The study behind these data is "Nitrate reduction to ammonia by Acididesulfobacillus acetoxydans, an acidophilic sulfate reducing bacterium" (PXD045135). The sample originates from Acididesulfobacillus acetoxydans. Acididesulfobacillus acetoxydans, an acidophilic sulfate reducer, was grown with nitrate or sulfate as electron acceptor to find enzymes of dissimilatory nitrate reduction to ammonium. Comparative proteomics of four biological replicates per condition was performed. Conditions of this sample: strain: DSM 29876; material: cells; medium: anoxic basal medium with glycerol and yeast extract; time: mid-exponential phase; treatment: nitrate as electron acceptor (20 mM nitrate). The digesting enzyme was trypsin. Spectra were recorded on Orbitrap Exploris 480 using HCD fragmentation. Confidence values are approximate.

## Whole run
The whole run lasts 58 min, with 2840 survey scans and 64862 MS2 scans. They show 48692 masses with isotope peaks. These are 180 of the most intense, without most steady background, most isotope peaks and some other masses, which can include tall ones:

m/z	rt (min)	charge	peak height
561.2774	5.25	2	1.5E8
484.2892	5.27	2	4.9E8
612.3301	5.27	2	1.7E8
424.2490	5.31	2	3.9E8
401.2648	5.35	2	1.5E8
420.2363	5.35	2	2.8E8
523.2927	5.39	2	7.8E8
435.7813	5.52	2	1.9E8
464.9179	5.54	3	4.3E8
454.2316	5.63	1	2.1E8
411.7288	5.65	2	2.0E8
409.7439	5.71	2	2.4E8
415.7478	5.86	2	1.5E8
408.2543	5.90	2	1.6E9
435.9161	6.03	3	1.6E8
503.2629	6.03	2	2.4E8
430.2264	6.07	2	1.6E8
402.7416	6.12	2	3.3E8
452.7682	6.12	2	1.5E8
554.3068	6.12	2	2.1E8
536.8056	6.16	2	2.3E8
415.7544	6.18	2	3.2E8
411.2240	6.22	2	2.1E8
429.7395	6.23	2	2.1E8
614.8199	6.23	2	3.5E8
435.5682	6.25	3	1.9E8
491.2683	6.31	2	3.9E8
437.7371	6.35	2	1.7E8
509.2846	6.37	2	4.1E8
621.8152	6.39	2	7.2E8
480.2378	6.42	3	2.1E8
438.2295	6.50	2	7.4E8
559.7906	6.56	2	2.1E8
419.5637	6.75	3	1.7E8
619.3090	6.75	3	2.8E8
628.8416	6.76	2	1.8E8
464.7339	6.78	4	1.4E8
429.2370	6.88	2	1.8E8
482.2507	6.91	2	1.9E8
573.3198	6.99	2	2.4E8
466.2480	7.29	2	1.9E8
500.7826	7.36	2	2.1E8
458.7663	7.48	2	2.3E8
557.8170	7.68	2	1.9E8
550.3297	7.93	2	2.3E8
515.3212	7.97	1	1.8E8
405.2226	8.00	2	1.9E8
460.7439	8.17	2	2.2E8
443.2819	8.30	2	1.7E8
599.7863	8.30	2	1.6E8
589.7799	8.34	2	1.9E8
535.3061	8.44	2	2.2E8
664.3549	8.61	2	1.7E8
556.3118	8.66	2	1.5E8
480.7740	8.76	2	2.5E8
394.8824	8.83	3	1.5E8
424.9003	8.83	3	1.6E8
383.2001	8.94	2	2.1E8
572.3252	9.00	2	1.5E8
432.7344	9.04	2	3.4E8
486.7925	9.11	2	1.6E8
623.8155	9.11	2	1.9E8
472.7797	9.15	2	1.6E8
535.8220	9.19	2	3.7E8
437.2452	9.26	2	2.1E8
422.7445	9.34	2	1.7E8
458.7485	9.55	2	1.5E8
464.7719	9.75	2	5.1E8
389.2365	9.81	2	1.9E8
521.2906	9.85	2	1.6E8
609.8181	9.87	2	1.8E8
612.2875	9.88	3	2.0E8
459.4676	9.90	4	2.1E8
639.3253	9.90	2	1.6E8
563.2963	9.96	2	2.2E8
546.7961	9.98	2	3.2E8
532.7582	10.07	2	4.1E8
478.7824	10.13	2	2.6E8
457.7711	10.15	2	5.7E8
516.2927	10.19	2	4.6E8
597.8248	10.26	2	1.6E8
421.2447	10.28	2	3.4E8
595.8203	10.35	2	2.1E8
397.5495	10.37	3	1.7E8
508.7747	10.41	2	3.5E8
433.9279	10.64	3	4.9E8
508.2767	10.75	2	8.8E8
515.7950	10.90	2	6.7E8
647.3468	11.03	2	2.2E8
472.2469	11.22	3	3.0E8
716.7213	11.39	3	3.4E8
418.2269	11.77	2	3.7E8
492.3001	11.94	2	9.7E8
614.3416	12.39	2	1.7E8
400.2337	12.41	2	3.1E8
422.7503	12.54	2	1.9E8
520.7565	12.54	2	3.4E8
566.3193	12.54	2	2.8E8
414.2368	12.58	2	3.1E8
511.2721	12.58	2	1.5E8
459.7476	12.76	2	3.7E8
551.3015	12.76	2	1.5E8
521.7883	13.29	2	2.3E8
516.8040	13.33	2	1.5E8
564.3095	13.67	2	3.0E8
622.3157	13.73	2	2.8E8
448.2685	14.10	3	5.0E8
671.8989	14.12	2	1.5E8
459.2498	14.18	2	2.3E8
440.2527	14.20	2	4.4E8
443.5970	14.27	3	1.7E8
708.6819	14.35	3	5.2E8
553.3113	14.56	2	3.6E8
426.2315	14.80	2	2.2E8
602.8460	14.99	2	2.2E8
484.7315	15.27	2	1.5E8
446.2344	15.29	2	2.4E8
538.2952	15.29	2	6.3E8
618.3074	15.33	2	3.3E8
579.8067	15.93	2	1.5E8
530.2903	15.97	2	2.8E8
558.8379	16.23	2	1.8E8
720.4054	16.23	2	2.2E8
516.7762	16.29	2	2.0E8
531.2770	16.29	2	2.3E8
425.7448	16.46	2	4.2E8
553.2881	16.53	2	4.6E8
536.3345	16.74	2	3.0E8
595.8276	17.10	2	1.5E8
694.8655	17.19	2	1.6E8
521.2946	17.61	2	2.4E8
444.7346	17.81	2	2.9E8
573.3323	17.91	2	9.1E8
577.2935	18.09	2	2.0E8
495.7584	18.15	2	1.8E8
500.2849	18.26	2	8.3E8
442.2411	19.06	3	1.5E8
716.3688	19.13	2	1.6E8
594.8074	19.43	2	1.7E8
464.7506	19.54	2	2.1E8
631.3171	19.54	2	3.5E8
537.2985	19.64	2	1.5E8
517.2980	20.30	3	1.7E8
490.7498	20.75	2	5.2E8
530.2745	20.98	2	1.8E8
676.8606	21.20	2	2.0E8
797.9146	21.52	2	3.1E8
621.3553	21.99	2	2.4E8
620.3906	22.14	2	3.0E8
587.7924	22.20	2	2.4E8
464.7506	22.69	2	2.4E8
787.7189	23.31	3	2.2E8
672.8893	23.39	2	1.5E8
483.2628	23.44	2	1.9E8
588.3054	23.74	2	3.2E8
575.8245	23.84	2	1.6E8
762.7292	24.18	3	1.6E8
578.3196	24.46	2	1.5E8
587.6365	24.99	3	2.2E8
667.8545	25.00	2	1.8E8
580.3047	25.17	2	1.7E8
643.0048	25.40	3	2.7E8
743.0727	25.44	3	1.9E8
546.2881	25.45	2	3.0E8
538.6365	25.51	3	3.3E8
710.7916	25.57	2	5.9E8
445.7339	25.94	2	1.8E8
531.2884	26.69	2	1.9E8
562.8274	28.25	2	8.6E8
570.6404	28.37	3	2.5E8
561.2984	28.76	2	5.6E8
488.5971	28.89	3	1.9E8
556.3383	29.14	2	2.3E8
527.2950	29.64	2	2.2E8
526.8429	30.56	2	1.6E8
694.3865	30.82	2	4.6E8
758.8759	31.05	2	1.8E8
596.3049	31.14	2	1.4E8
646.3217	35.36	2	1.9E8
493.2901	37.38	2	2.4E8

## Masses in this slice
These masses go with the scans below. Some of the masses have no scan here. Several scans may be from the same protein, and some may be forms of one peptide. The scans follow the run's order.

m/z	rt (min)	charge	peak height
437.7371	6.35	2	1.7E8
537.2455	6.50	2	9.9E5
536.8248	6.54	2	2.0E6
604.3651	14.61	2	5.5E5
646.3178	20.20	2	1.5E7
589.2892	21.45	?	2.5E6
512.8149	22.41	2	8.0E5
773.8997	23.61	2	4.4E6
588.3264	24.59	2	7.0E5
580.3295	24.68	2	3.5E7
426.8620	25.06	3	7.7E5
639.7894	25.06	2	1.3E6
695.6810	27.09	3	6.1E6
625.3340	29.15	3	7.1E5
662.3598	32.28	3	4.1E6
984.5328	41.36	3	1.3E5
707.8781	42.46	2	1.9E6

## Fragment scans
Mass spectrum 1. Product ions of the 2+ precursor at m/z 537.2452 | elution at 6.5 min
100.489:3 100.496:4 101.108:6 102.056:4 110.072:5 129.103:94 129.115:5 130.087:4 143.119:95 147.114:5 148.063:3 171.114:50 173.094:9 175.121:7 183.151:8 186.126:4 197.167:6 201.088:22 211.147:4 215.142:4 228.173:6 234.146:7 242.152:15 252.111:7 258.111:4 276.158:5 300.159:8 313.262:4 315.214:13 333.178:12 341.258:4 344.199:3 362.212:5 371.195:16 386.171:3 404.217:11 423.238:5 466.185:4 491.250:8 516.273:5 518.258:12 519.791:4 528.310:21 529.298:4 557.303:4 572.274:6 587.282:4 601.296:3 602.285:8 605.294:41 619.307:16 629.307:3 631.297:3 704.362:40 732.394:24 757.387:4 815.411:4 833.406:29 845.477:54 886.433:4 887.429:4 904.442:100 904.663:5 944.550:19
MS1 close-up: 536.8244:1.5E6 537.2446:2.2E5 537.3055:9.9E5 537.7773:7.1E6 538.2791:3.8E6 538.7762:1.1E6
Leading candidate: EGAANDFGHR (confidence 90%)
Source protein: Chaperone protein HtpG (htpG, A0A8S0XBU3)
Ion assignments:
ion	m/z
a1+	102.056
Imm-H	110.072
Imm-R	129.115
y1+	175.121
b3+	258.111
y4+	516.273
y5+	631.297
y8+	887.429
Likely interfering peptide: AVAEVSNAGKE, charge 2, m/z 537.78; its peaks: y1+ 148.063, b2+ 171.114, b3+ 242.152, y2+ 276.158, y3+ 333.178, b4+ 371.195, y4+ 404.217, y5+ 518.258, y6+ 605.294, y7+ 704.362, y8+ 833.406, y9+ 904.442

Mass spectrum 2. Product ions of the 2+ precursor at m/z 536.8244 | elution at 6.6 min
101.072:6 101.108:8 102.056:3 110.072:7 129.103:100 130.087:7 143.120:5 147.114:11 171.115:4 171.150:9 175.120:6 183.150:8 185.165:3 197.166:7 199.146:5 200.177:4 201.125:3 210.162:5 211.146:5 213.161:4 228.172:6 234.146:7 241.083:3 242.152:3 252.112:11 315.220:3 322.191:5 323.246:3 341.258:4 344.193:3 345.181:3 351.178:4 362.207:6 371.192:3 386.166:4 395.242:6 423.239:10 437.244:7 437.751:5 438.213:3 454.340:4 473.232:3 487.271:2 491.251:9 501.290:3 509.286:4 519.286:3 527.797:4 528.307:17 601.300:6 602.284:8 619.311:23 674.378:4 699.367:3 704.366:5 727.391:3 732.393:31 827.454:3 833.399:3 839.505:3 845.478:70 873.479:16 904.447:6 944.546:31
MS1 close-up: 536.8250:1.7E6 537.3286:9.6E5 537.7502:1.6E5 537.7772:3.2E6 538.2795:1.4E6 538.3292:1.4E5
Leading candidate: KVLIQEQSK (confidence 99%)
Source protein: Chaperone protein HtpG (htpG, A0A8S0XBU3)
Ion assignments:
ion	m/z
Imm-Q	101.072
a1+	101.108
Imm-E	102.056
y1-H2O+	129.103
y1-NH3+	130.087
y1+	147.114
internal VL-CO	185.165
a2+	200.177
b2-H2O+	210.162
b2-NH3+	211.146
internal VL	213.161
b2+	228.172
y2+	234.146
b3-H2O+	323.246
b3+	341.258
y3-H2O+	344.193
y3-NH3+	345.181
y3+	362.207
y7++	423.239
b4+	454.340
y4-H2O+	473.232
y4+	491.251
parent-NH3++	528.307
y5-H2O+	601.300
y5-NH3+	602.284
y5+	619.311
y6+	732.393
b7+	839.505
y7+	845.478
y8+	944.546
Likely interfering peptide: AVAEVSNAGKE, charge 2, m/z 537.78; its peaks: b2+ 171.115, b3+ 242.152, b4+ 371.192, y7+ 704.366, y9+ 904.447

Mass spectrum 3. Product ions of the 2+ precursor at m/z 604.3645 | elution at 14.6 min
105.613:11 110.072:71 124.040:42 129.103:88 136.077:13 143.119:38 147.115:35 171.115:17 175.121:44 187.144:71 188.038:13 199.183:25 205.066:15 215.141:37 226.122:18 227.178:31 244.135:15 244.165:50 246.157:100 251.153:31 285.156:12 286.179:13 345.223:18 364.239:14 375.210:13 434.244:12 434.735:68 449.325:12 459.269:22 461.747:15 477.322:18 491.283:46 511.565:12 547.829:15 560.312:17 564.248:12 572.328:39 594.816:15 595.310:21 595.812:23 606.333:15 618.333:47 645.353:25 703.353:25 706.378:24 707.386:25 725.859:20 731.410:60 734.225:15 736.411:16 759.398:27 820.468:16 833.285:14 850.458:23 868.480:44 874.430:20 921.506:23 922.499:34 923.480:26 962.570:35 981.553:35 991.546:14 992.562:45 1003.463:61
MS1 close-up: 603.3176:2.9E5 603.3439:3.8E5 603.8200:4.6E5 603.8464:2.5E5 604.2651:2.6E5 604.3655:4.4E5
Leading candidate: IILHLKEDAR (confidence 99%)
Source protein: Chaperone protein HtpG (htpG, A0A8S0XBU3)
Ion assignments:
ion	m/z
Imm-H	110.072
y1+	175.121
a2+	199.183
b2+	227.178
y2+	246.157
internal ILH	364.239
y7++	434.735
a4+	449.325
b4+	477.322
y8++	491.283
y9++	547.829
y5+	618.333
y6+	731.410
y7-H2O+	850.458
y7+	868.480
b8+	962.570
y8+	981.553

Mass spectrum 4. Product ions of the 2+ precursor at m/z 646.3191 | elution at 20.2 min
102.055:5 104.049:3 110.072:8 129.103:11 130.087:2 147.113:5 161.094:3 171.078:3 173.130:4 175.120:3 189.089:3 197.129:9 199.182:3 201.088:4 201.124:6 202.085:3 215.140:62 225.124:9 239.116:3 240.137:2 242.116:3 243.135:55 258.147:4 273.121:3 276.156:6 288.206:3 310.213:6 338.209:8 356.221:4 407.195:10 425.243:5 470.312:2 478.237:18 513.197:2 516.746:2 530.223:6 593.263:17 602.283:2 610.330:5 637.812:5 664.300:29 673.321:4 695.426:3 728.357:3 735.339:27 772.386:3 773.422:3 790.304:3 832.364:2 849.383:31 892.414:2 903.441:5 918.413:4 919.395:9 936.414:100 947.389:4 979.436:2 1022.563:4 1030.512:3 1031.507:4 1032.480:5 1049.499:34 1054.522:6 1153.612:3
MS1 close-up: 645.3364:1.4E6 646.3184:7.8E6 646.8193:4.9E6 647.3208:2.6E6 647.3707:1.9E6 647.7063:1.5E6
Leading candidate: ELISNAADAMEK (confidence 99%)
Source protein: Chaperone protein HtpG (htpG, A0A8S0XBU3)
Ion assignments:
ion	m/z
a1+	102.055
y1-H2O+	129.103
y1-NH3+	130.087
y1+	147.113
internal IS-CO	173.130
internal IS	201.124
internal SN	202.085
a2+	215.140
b2-H2O+	225.124
b2+	243.135
y2-H2O+	258.147
internal SNA	273.121
y2+	276.156
b3-H2O+	338.209
b3+	356.221
y3+	407.195
b4-H2O+	425.243
y4+	478.237
y5+	593.263
y6+	664.300
y7+	735.339
y8+	849.383
y9-NH3+	919.395
y9+	936.414
y10-NH3+	1032.480
y10+	1049.499

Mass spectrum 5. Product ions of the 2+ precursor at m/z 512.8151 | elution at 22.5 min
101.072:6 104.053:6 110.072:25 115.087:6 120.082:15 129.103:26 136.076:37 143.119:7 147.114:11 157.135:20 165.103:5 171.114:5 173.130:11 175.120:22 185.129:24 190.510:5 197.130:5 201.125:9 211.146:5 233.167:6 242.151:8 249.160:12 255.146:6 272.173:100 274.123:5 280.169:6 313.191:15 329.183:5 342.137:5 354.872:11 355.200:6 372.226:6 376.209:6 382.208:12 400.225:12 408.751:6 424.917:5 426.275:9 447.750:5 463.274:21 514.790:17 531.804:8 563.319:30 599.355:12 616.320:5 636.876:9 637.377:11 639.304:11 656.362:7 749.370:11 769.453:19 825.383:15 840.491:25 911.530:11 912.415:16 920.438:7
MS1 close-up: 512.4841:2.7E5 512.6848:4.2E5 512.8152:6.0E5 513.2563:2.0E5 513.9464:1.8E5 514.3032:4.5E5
Leading candidate: IAAGLIVDPR (confidence 99%)
Source protein: Chaperone protein HtpG (htpG, A0A8S0XBU3)
Ion assignments:
ion	m/z
a2+	157.135
y1+	175.120
b2+	185.129
internal AGL	242.151
y2-NH3+	255.146
y2+	272.173
b4+	313.191
b5+	426.275
y9-NH3++	447.750
y5+	599.355
y7+	769.453
y8+	840.491
y9+	911.530

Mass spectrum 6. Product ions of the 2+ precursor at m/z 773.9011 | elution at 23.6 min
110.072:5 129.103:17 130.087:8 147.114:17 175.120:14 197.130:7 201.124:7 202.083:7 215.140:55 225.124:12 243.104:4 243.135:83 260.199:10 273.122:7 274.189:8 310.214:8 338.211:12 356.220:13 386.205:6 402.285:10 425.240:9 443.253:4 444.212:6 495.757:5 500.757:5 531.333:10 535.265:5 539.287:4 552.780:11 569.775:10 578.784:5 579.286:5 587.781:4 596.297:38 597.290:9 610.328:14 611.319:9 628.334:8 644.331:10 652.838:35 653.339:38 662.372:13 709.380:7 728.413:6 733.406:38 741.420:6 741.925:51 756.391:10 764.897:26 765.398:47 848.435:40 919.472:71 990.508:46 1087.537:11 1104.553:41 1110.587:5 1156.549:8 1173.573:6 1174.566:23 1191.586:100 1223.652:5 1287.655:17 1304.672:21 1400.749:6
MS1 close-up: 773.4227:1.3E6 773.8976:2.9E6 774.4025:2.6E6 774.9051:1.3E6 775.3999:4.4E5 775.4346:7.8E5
Compared with scan 4, this peptide measures about 255.16 Da heavier. Shared peaks include that scan's b2+ and b3+. Shifted by that mass: scan 4's y1+ to 402.285 (y3+ here), y2+ to 531.333 (y4+ here), y3+ to 662.372 (y5+ here), y4+ to 733.406 (y6+ here), y5+ to 848.435 (y7+ here).
Leading candidate: ELISNAADAMEKVR (confidence 99%)
Source protein: Chaperone protein HtpG (htpG, A0A8S0XBU3)
Ion assignments:
ion	m/z
y1+	175.120
internal IS	201.124
internal SN	202.083
a2+	215.140
b2-H2O+	225.124
b2+	243.135
internal SNA	273.122
y2+	274.189
b3-H2O+	338.211
b3+	356.220
internal ISNA	386.205
y3+	402.285
b4-H2O+	425.240
b4+	443.253
y9++	495.757
y4+	531.333
b5-H2O+	539.287
y10++	552.780
y11-NH3++	587.781
y11++	596.297
b6-H2O+	610.328
b6+	628.334
y12-NH3++	644.331
y12++	652.838
y12++ iso1	653.339
y5+	662.372
y13++	709.380
y6+	733.406
parent-H2O++	764.897
parent-H2O++ iso1	765.398
y7+	848.435
y8+	919.472
y9+	990.508
y10-NH3+	1087.537
y10+	1104.553
y11-H2O+	1173.573
y11-NH3+	1174.566
y11+	1191.586
y12-NH3+	1287.655
y12+	1304.672

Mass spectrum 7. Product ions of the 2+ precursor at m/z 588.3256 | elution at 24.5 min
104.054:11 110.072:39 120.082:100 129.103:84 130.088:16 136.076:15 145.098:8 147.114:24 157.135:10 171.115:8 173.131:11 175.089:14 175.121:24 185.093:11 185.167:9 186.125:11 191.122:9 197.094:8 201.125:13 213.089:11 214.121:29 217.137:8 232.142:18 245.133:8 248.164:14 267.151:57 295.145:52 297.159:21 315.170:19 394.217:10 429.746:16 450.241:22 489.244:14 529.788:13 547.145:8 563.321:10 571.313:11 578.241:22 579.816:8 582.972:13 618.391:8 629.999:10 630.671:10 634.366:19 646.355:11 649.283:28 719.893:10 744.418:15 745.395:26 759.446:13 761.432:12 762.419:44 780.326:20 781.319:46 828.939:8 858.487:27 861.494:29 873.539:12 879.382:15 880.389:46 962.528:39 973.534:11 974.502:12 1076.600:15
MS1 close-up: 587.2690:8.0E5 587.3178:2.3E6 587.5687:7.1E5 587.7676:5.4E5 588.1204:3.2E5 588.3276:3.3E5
Leading candidate: VNTVQALW(ox)TK (confidence 90%)
Source protein: Chaperone protein HtpG (htpG, A0A8S0XBU3)
Ion assignments:
ion	m/z
y1-H2O+	129.103
y1-NH3+	130.088
y1+	147.114
a2+	186.125
b2-NH3+	197.094
b2+	214.121
y2+	248.164
b3-H2O+	297.159
b3+	315.170
y3+	450.241
y9-H2O++	529.788
y4+	563.321
parent-NH3++	579.816
y5+	634.366
y6-H2O+	744.418
y6-NH3+	745.395
y6+	762.419
y7+	861.494
y8+	962.528
y9+	1076.600

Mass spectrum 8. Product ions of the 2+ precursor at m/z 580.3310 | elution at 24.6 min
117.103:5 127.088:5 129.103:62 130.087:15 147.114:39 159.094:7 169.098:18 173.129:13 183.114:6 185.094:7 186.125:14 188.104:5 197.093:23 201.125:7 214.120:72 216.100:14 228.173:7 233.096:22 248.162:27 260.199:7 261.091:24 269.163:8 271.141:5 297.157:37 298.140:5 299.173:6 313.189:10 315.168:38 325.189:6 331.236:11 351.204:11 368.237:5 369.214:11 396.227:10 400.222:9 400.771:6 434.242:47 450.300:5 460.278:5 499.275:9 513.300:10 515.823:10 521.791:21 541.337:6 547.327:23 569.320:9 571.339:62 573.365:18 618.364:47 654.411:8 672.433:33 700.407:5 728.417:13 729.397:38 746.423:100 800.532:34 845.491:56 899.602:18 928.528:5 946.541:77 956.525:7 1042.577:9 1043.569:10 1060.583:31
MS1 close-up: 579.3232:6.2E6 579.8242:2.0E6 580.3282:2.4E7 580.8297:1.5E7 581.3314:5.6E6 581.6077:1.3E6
Relative to scan 7, the neutral mass is about 15.99 Da lighter. Recurring here: scan 7's b2+, b3+, y1+ and y2+. Moved by the same mass: that scan's y3+ to 434.242, y4+ to 547.327, y5+ to 618.364, y6+ to 746.423, y7+ to 845.491.
Leading candidate: VNTVQALWTK (confidence 99%)
Source protein: Chaperone protein HtpG (htpG, A0A8S0XBU3)
Ion assignments:
ion	m/z
y1-H2O+	129.103
y1-NH3+	130.087
y1+	147.114
Imm-W	159.094
internal TV-CO	173.129
internal TV-H2O	183.114
a2+	186.125
internal NT-CO	188.104
b2-NH3+	197.093
internal TV	201.125
b2+	214.120
internal NT	216.100
y2+	248.162
b3-H2O+	297.157
b3-NH3+	298.140
internal VQA	299.173
internal QAL	313.189
b3+	315.168
b4-H2O+	396.227
internal TVQA	400.222
y3+	434.242
y9-H2O++	521.791
y4+	547.327
y5+	618.364
y6-H2O+	728.417
y6-NH3+	729.397
y6+	746.423
y7+	845.491
y8-H2O+	928.528
y8+	946.541
y9-H2O+	1042.577
y9+	1060.583
Likely interfering peptide: EMVKVLEALK, charge 2, m/z 580.35; its peaks: y2+ 260.199, b2+ 261.091, y3+ 331.236, y4+ 460.278, y5+ 573.365, y6+ 672.433, b6+ 700.407, y7+ 800.532, y8+ 899.602

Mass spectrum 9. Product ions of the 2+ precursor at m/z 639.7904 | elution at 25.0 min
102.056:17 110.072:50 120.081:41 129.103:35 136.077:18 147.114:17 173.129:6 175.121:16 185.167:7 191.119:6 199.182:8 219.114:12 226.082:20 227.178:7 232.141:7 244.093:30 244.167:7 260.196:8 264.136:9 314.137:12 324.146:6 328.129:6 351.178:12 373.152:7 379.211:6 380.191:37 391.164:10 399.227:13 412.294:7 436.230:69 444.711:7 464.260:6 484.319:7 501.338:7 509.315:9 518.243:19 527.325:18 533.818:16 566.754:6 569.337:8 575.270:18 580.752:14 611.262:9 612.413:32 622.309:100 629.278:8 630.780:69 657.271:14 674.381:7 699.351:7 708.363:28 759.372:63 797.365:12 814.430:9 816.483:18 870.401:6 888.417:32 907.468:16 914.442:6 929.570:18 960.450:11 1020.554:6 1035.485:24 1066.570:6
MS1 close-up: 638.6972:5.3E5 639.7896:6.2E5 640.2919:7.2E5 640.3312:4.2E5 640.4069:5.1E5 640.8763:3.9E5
Leading candidate: ENFEHWGFGR (confidence 99%)
Source protein: Chaperone protein HtpG (htpG, A0A8S0XBU3)
Ion assignments:
ion	m/z
a1+	102.056
Imm-H	110.072
Imm-F	120.081
y1+	175.121
b2-H2O+	226.082
y2+	232.141
b2+	244.093
internal HW	324.146
b3-H2O+	373.152
y3+	379.211
y6++	380.191
b3+	391.164
y4+	436.230
y7++	444.711
y8++	518.243
y9-NH3++	566.754
y9++	575.270
y5+	622.309
parent-H2O++	630.780
b5+	657.271
y6+	759.372
y7-H2O+	870.401
y7+	888.417
y8+	1035.485
Likely interfering peptide: AAAHLSLDAGILK, charge 2, m/z 640.38; its peaks: y1+ 147.114, y2+ 260.196, b4+ 351.178, y8+ 816.483, b10+ 907.468, y9+ 929.570, b11+ 1020.554

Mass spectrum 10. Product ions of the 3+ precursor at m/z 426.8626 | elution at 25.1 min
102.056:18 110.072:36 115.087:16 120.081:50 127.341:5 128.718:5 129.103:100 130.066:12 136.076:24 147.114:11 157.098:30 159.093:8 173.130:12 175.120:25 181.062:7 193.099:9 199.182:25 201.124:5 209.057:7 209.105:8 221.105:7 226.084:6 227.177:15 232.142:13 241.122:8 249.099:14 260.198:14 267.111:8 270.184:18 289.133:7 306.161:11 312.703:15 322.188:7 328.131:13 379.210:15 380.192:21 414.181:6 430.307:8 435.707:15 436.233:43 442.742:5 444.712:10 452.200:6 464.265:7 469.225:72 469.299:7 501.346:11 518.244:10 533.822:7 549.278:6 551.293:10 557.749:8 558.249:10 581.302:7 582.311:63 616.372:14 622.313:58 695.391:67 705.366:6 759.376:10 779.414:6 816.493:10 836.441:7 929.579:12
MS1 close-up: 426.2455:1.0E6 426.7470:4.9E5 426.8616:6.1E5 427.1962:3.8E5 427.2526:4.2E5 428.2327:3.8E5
Same neutral mass as scan 9, at another charge and at about the same time. The peaks in common include that scan's y2+, y3+, y4+, y5+, y6+, y6++, y7++ and y8++.
Leading candidate: ENFEHWGFGR (confidence 99%)
Source protein: Chaperone protein HtpG (htpG, A0A8S0XBU3)
Ion assignments:
ion	m/z
a1+	102.056
Imm-H	110.072
Imm-F	120.081
Imm-W	159.093
y1+	175.120
b2-H2O+	226.084
y2+	232.142
y3+	379.210
y6++	380.192
internal FEH	414.181
y7-H2O++	435.707
y4+	436.233
y7++	444.712
y8++	518.244
y5+	622.313
y6+	759.376
Likely interfering peptide: AAAHLSLDAGILK, charge 3, m/z 427.25; its peaks: y1+ 147.114, y2+ 260.198, y4+ 430.307, b5+ 464.265, y5+ 501.346, b6+ 551.293, y6+ 616.372, b8+ 779.414, y8+ 816.493

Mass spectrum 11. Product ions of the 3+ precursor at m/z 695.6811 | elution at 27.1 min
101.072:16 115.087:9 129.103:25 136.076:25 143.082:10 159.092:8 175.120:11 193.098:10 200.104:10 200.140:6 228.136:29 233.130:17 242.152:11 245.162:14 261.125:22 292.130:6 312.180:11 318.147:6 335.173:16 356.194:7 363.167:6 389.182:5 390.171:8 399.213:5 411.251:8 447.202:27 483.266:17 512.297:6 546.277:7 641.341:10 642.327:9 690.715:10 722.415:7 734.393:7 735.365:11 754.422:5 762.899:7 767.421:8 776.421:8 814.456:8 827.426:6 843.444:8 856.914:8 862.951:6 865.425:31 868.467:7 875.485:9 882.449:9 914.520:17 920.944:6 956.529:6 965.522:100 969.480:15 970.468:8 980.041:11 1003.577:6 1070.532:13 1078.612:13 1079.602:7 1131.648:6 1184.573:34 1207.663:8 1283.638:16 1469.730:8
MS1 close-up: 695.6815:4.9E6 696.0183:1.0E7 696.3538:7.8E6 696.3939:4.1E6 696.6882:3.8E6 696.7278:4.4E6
Leading candidate: GGLQPYWVNTSDNELVHR (confidence 99%)
Source protein: AAA-ATPase-like protein (DEACI_1869, A0A8S0XBG6)
Ion assignments:
ion	m/z
Imm-Q	101.072
Imm-Y	136.076
Imm-W	159.092
y1+	175.120
a3+	200.140
b3+	228.136
y2+	312.180
b4+	356.194
internal QPY	389.182
y3+	411.251
internal PYWV	546.277
y11++	642.327
y12++	735.365
y6+	767.421
y14-NH3++	856.914
y14++	865.425
y7+	882.449
y15-NH3++	920.944
y8+	969.480
y9+	1070.532
y10+	1184.573
y11+	1283.638
y12+	1469.730
Likely interfering peptide: KMAEAIAAGIQKVNSDITVK, charge 3, m/z 696.39; its peaks: y7+ 776.421, b9+ 843.444, y8+ 875.485, b10+ 956.529, y10+ 1131.648

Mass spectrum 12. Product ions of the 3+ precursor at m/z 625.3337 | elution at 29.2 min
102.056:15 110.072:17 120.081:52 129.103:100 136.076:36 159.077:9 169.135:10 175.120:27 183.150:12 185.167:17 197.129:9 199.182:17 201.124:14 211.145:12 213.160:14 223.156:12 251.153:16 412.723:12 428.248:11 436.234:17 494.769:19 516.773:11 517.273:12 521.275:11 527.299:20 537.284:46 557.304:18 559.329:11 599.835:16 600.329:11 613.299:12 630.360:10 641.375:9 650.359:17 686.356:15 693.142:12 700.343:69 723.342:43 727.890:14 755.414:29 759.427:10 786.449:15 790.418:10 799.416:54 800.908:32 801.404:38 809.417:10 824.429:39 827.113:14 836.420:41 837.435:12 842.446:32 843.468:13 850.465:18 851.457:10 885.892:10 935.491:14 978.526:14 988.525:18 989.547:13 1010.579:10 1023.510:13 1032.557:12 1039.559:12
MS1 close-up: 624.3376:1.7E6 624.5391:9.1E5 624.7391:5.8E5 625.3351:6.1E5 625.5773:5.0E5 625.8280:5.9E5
Leading candidate: HLYLLDSPVLSDMDKK (confidence 99%)
Source protein: AAA-ATPase-like protein (DEACI_1869, A0A8S0XBG6)
Ion assignments:
ion	m/z
Imm-H	110.072
y1-H2O+	129.103
Imm-Y	136.076
a2+	223.156
b2+	251.153
b7-H2O++	412.723
y9++	516.773
y9++ iso1	517.273
y4+	521.275
b4+	527.299
y6+	723.342
b6+	755.414
b7-H2O+	824.429
y7+	836.420
b7+	842.446
y8+	935.491
y9+	1032.557
Likely interfering peptide: KGIKFQNGDPLTADDVVYTFNR, charge 4, m/z 625.33; its peaks: y1+ 175.120, y3+ 436.234, y4+ 537.284, y5+ 700.343, y6+ 799.416, b9+ 988.525

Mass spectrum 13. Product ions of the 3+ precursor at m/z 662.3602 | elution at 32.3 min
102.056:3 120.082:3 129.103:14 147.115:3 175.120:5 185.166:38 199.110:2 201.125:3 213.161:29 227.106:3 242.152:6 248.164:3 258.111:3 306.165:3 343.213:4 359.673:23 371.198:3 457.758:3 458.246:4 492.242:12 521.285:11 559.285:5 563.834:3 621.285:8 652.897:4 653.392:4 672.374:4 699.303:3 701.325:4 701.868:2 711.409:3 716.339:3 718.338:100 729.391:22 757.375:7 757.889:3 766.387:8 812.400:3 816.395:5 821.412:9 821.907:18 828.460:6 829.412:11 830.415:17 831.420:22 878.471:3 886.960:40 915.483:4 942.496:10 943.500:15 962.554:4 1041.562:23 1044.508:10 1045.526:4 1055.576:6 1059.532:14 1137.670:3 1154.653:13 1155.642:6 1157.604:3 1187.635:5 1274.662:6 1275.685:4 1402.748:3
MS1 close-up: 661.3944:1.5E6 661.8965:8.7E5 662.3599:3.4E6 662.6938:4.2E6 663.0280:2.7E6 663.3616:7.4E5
Leading candidate: VLIQEQSKDILPEWMR (confidence 99%)
Source protein: Chaperone protein HtpG (htpG, A0A8S0XBU3)
Ion assignments:
ion	m/z
Imm-E	102.056
y1+	175.120
a2+	185.166
internal PE-CO	199.110
b2+	213.161
internal PE	227.106
internal IQ	242.152
internal QE	258.111
y2+	306.165
y5++	359.673
y3+	492.242
b9++	521.285
y4+	621.285
y11++	701.868
b6+	711.409
y5+	718.338
y12-H2O++	757.375
y12++	766.387
y13-H2O++	821.412
y13-NH3++	821.907
y13++	830.415
y6+	831.420
y14++	886.960
y15++	943.500
b9+	1041.562
y8+	1059.532
b10+	1154.653
y9+	1187.635
y10+	1274.662

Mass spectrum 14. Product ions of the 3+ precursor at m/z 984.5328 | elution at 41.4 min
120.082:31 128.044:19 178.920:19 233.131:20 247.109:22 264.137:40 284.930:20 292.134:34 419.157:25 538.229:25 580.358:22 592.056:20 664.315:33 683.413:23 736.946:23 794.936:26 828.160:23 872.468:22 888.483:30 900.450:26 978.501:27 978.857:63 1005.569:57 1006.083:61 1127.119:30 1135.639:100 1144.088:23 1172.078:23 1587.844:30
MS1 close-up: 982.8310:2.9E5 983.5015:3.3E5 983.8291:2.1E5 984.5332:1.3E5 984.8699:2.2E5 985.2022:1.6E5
Leading candidate: QYSGFVPYPVLLN(deam)GQKVNTVQALWTK (confidence 40%) or QYSGFVPYPVLLNGQKVN(deam)TVQALWTK (confidence 5%)
Too few site-determining ions to place the modification firmly.
Source protein: Chaperone protein HtpG (htpG, A0A8S0XBU3), if the peptide is right
Ion assignments for the leading candidate:
ion	m/z
Imm-F	120.082
a2+	264.137
b2+	292.134
b4-NH3+	419.157
b6-H2O+	664.315
internal PYPVLL	683.413
parent-NH3+++	978.857
y18++	1005.569
y20-NH3++	1127.119
y20++	1135.639
y14+	1587.844

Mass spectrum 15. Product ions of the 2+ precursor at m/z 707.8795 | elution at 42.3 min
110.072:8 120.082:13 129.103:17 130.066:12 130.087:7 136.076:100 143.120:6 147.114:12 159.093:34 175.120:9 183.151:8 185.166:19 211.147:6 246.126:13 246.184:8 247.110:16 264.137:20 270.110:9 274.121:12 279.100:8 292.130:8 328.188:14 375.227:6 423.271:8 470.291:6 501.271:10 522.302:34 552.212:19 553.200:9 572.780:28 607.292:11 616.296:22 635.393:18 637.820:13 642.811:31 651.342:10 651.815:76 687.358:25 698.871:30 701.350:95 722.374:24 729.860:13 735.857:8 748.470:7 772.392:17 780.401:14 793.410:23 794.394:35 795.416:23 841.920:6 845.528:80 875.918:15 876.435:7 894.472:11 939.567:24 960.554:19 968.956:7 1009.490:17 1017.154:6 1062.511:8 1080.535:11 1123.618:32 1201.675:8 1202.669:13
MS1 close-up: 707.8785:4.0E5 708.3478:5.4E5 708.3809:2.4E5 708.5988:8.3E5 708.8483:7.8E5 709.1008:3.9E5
Leading candidate: QYYDPLISFLR (confidence 99%)
Source protein: AAA-ATPase-like protein (DEACI_1869, A0A8S0XBG6)
Ion assignments:
ion	m/z
Imm-F	120.082
Imm-Y	136.076
y1+	175.120
a2+	264.137
b2-H2O+	274.121
b2+	292.130
y7++	423.271
y4+	522.302
b4-H2O+	552.212
b4-NH3+	553.200
y5+	635.393
parent-H2O++	698.871
y6+	748.470
y7+	845.528
y8+	960.554
y9+	1123.618
Likely interfering peptide: AGGRIPENPHDSAVWYADTAAEFEVK, charge 4, m/z 708.35; its peaks: y1+ 147.114, y2+ 246.184, y3+ 375.227, y5+ 651.342, y6+ 722.374, y7+ 793.410, b8+ 795.416, y9+ 1009.490

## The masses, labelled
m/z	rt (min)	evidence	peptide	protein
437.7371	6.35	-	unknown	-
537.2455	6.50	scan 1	EGAANDFGHR	htpG
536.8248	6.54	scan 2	KVLIQEQSK	htpG
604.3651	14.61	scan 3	IILHLKEDAR	htpG
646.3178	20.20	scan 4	ELISNAADAMEK	htpG
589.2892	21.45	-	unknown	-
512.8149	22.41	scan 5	IAAGLIVDPR	htpG
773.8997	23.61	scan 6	ELISNAADAMEKVR	htpG
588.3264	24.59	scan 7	VNTVQALW(ox)TK	htpG
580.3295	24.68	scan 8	VNTVQALWTK	htpG
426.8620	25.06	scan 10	ENFEHWGFGR	htpG
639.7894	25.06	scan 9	ENFEHWGFGR	htpG
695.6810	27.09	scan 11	GGLQPYWVNTSDNELVHR	AAA-ATPase-like protein (A0A8S0XBG6)
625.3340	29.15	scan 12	HLYLLDSPVLSDMDKK	AAA-ATPase-like protein (A0A8S0XBG6)
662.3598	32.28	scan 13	VLIQEQSKDILPEWMR	htpG
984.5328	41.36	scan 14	QYSGFVPYPVLLN(deam)GQKVNTVQALWTK (only a guess)	htpG, if the peptide is right
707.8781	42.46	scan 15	QYYDPLISFLR	AAA-ATPase-like protein (A0A8S0XBG6)

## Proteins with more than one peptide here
- Scans 1, 2, 3, 4, 5, 6, 7, 8, 9, 10 and 13: 9 peptides of Chaperone protein HtpG (htpG, A0A8S0XBU3). These scans cover residues 35-48, 175-184, 214-223, 270-279, 290-306, 371-380 and 591-600 of its 615 residues. Scan 14 may belong here too.
- Scans 11, 12 and 15: 3 peptides of AAA-ATPase-like protein (DEACI_1869, A0A8S0XBG6). These scans cover residues 123-138, 190-200 and 302-319 of its 573 residues.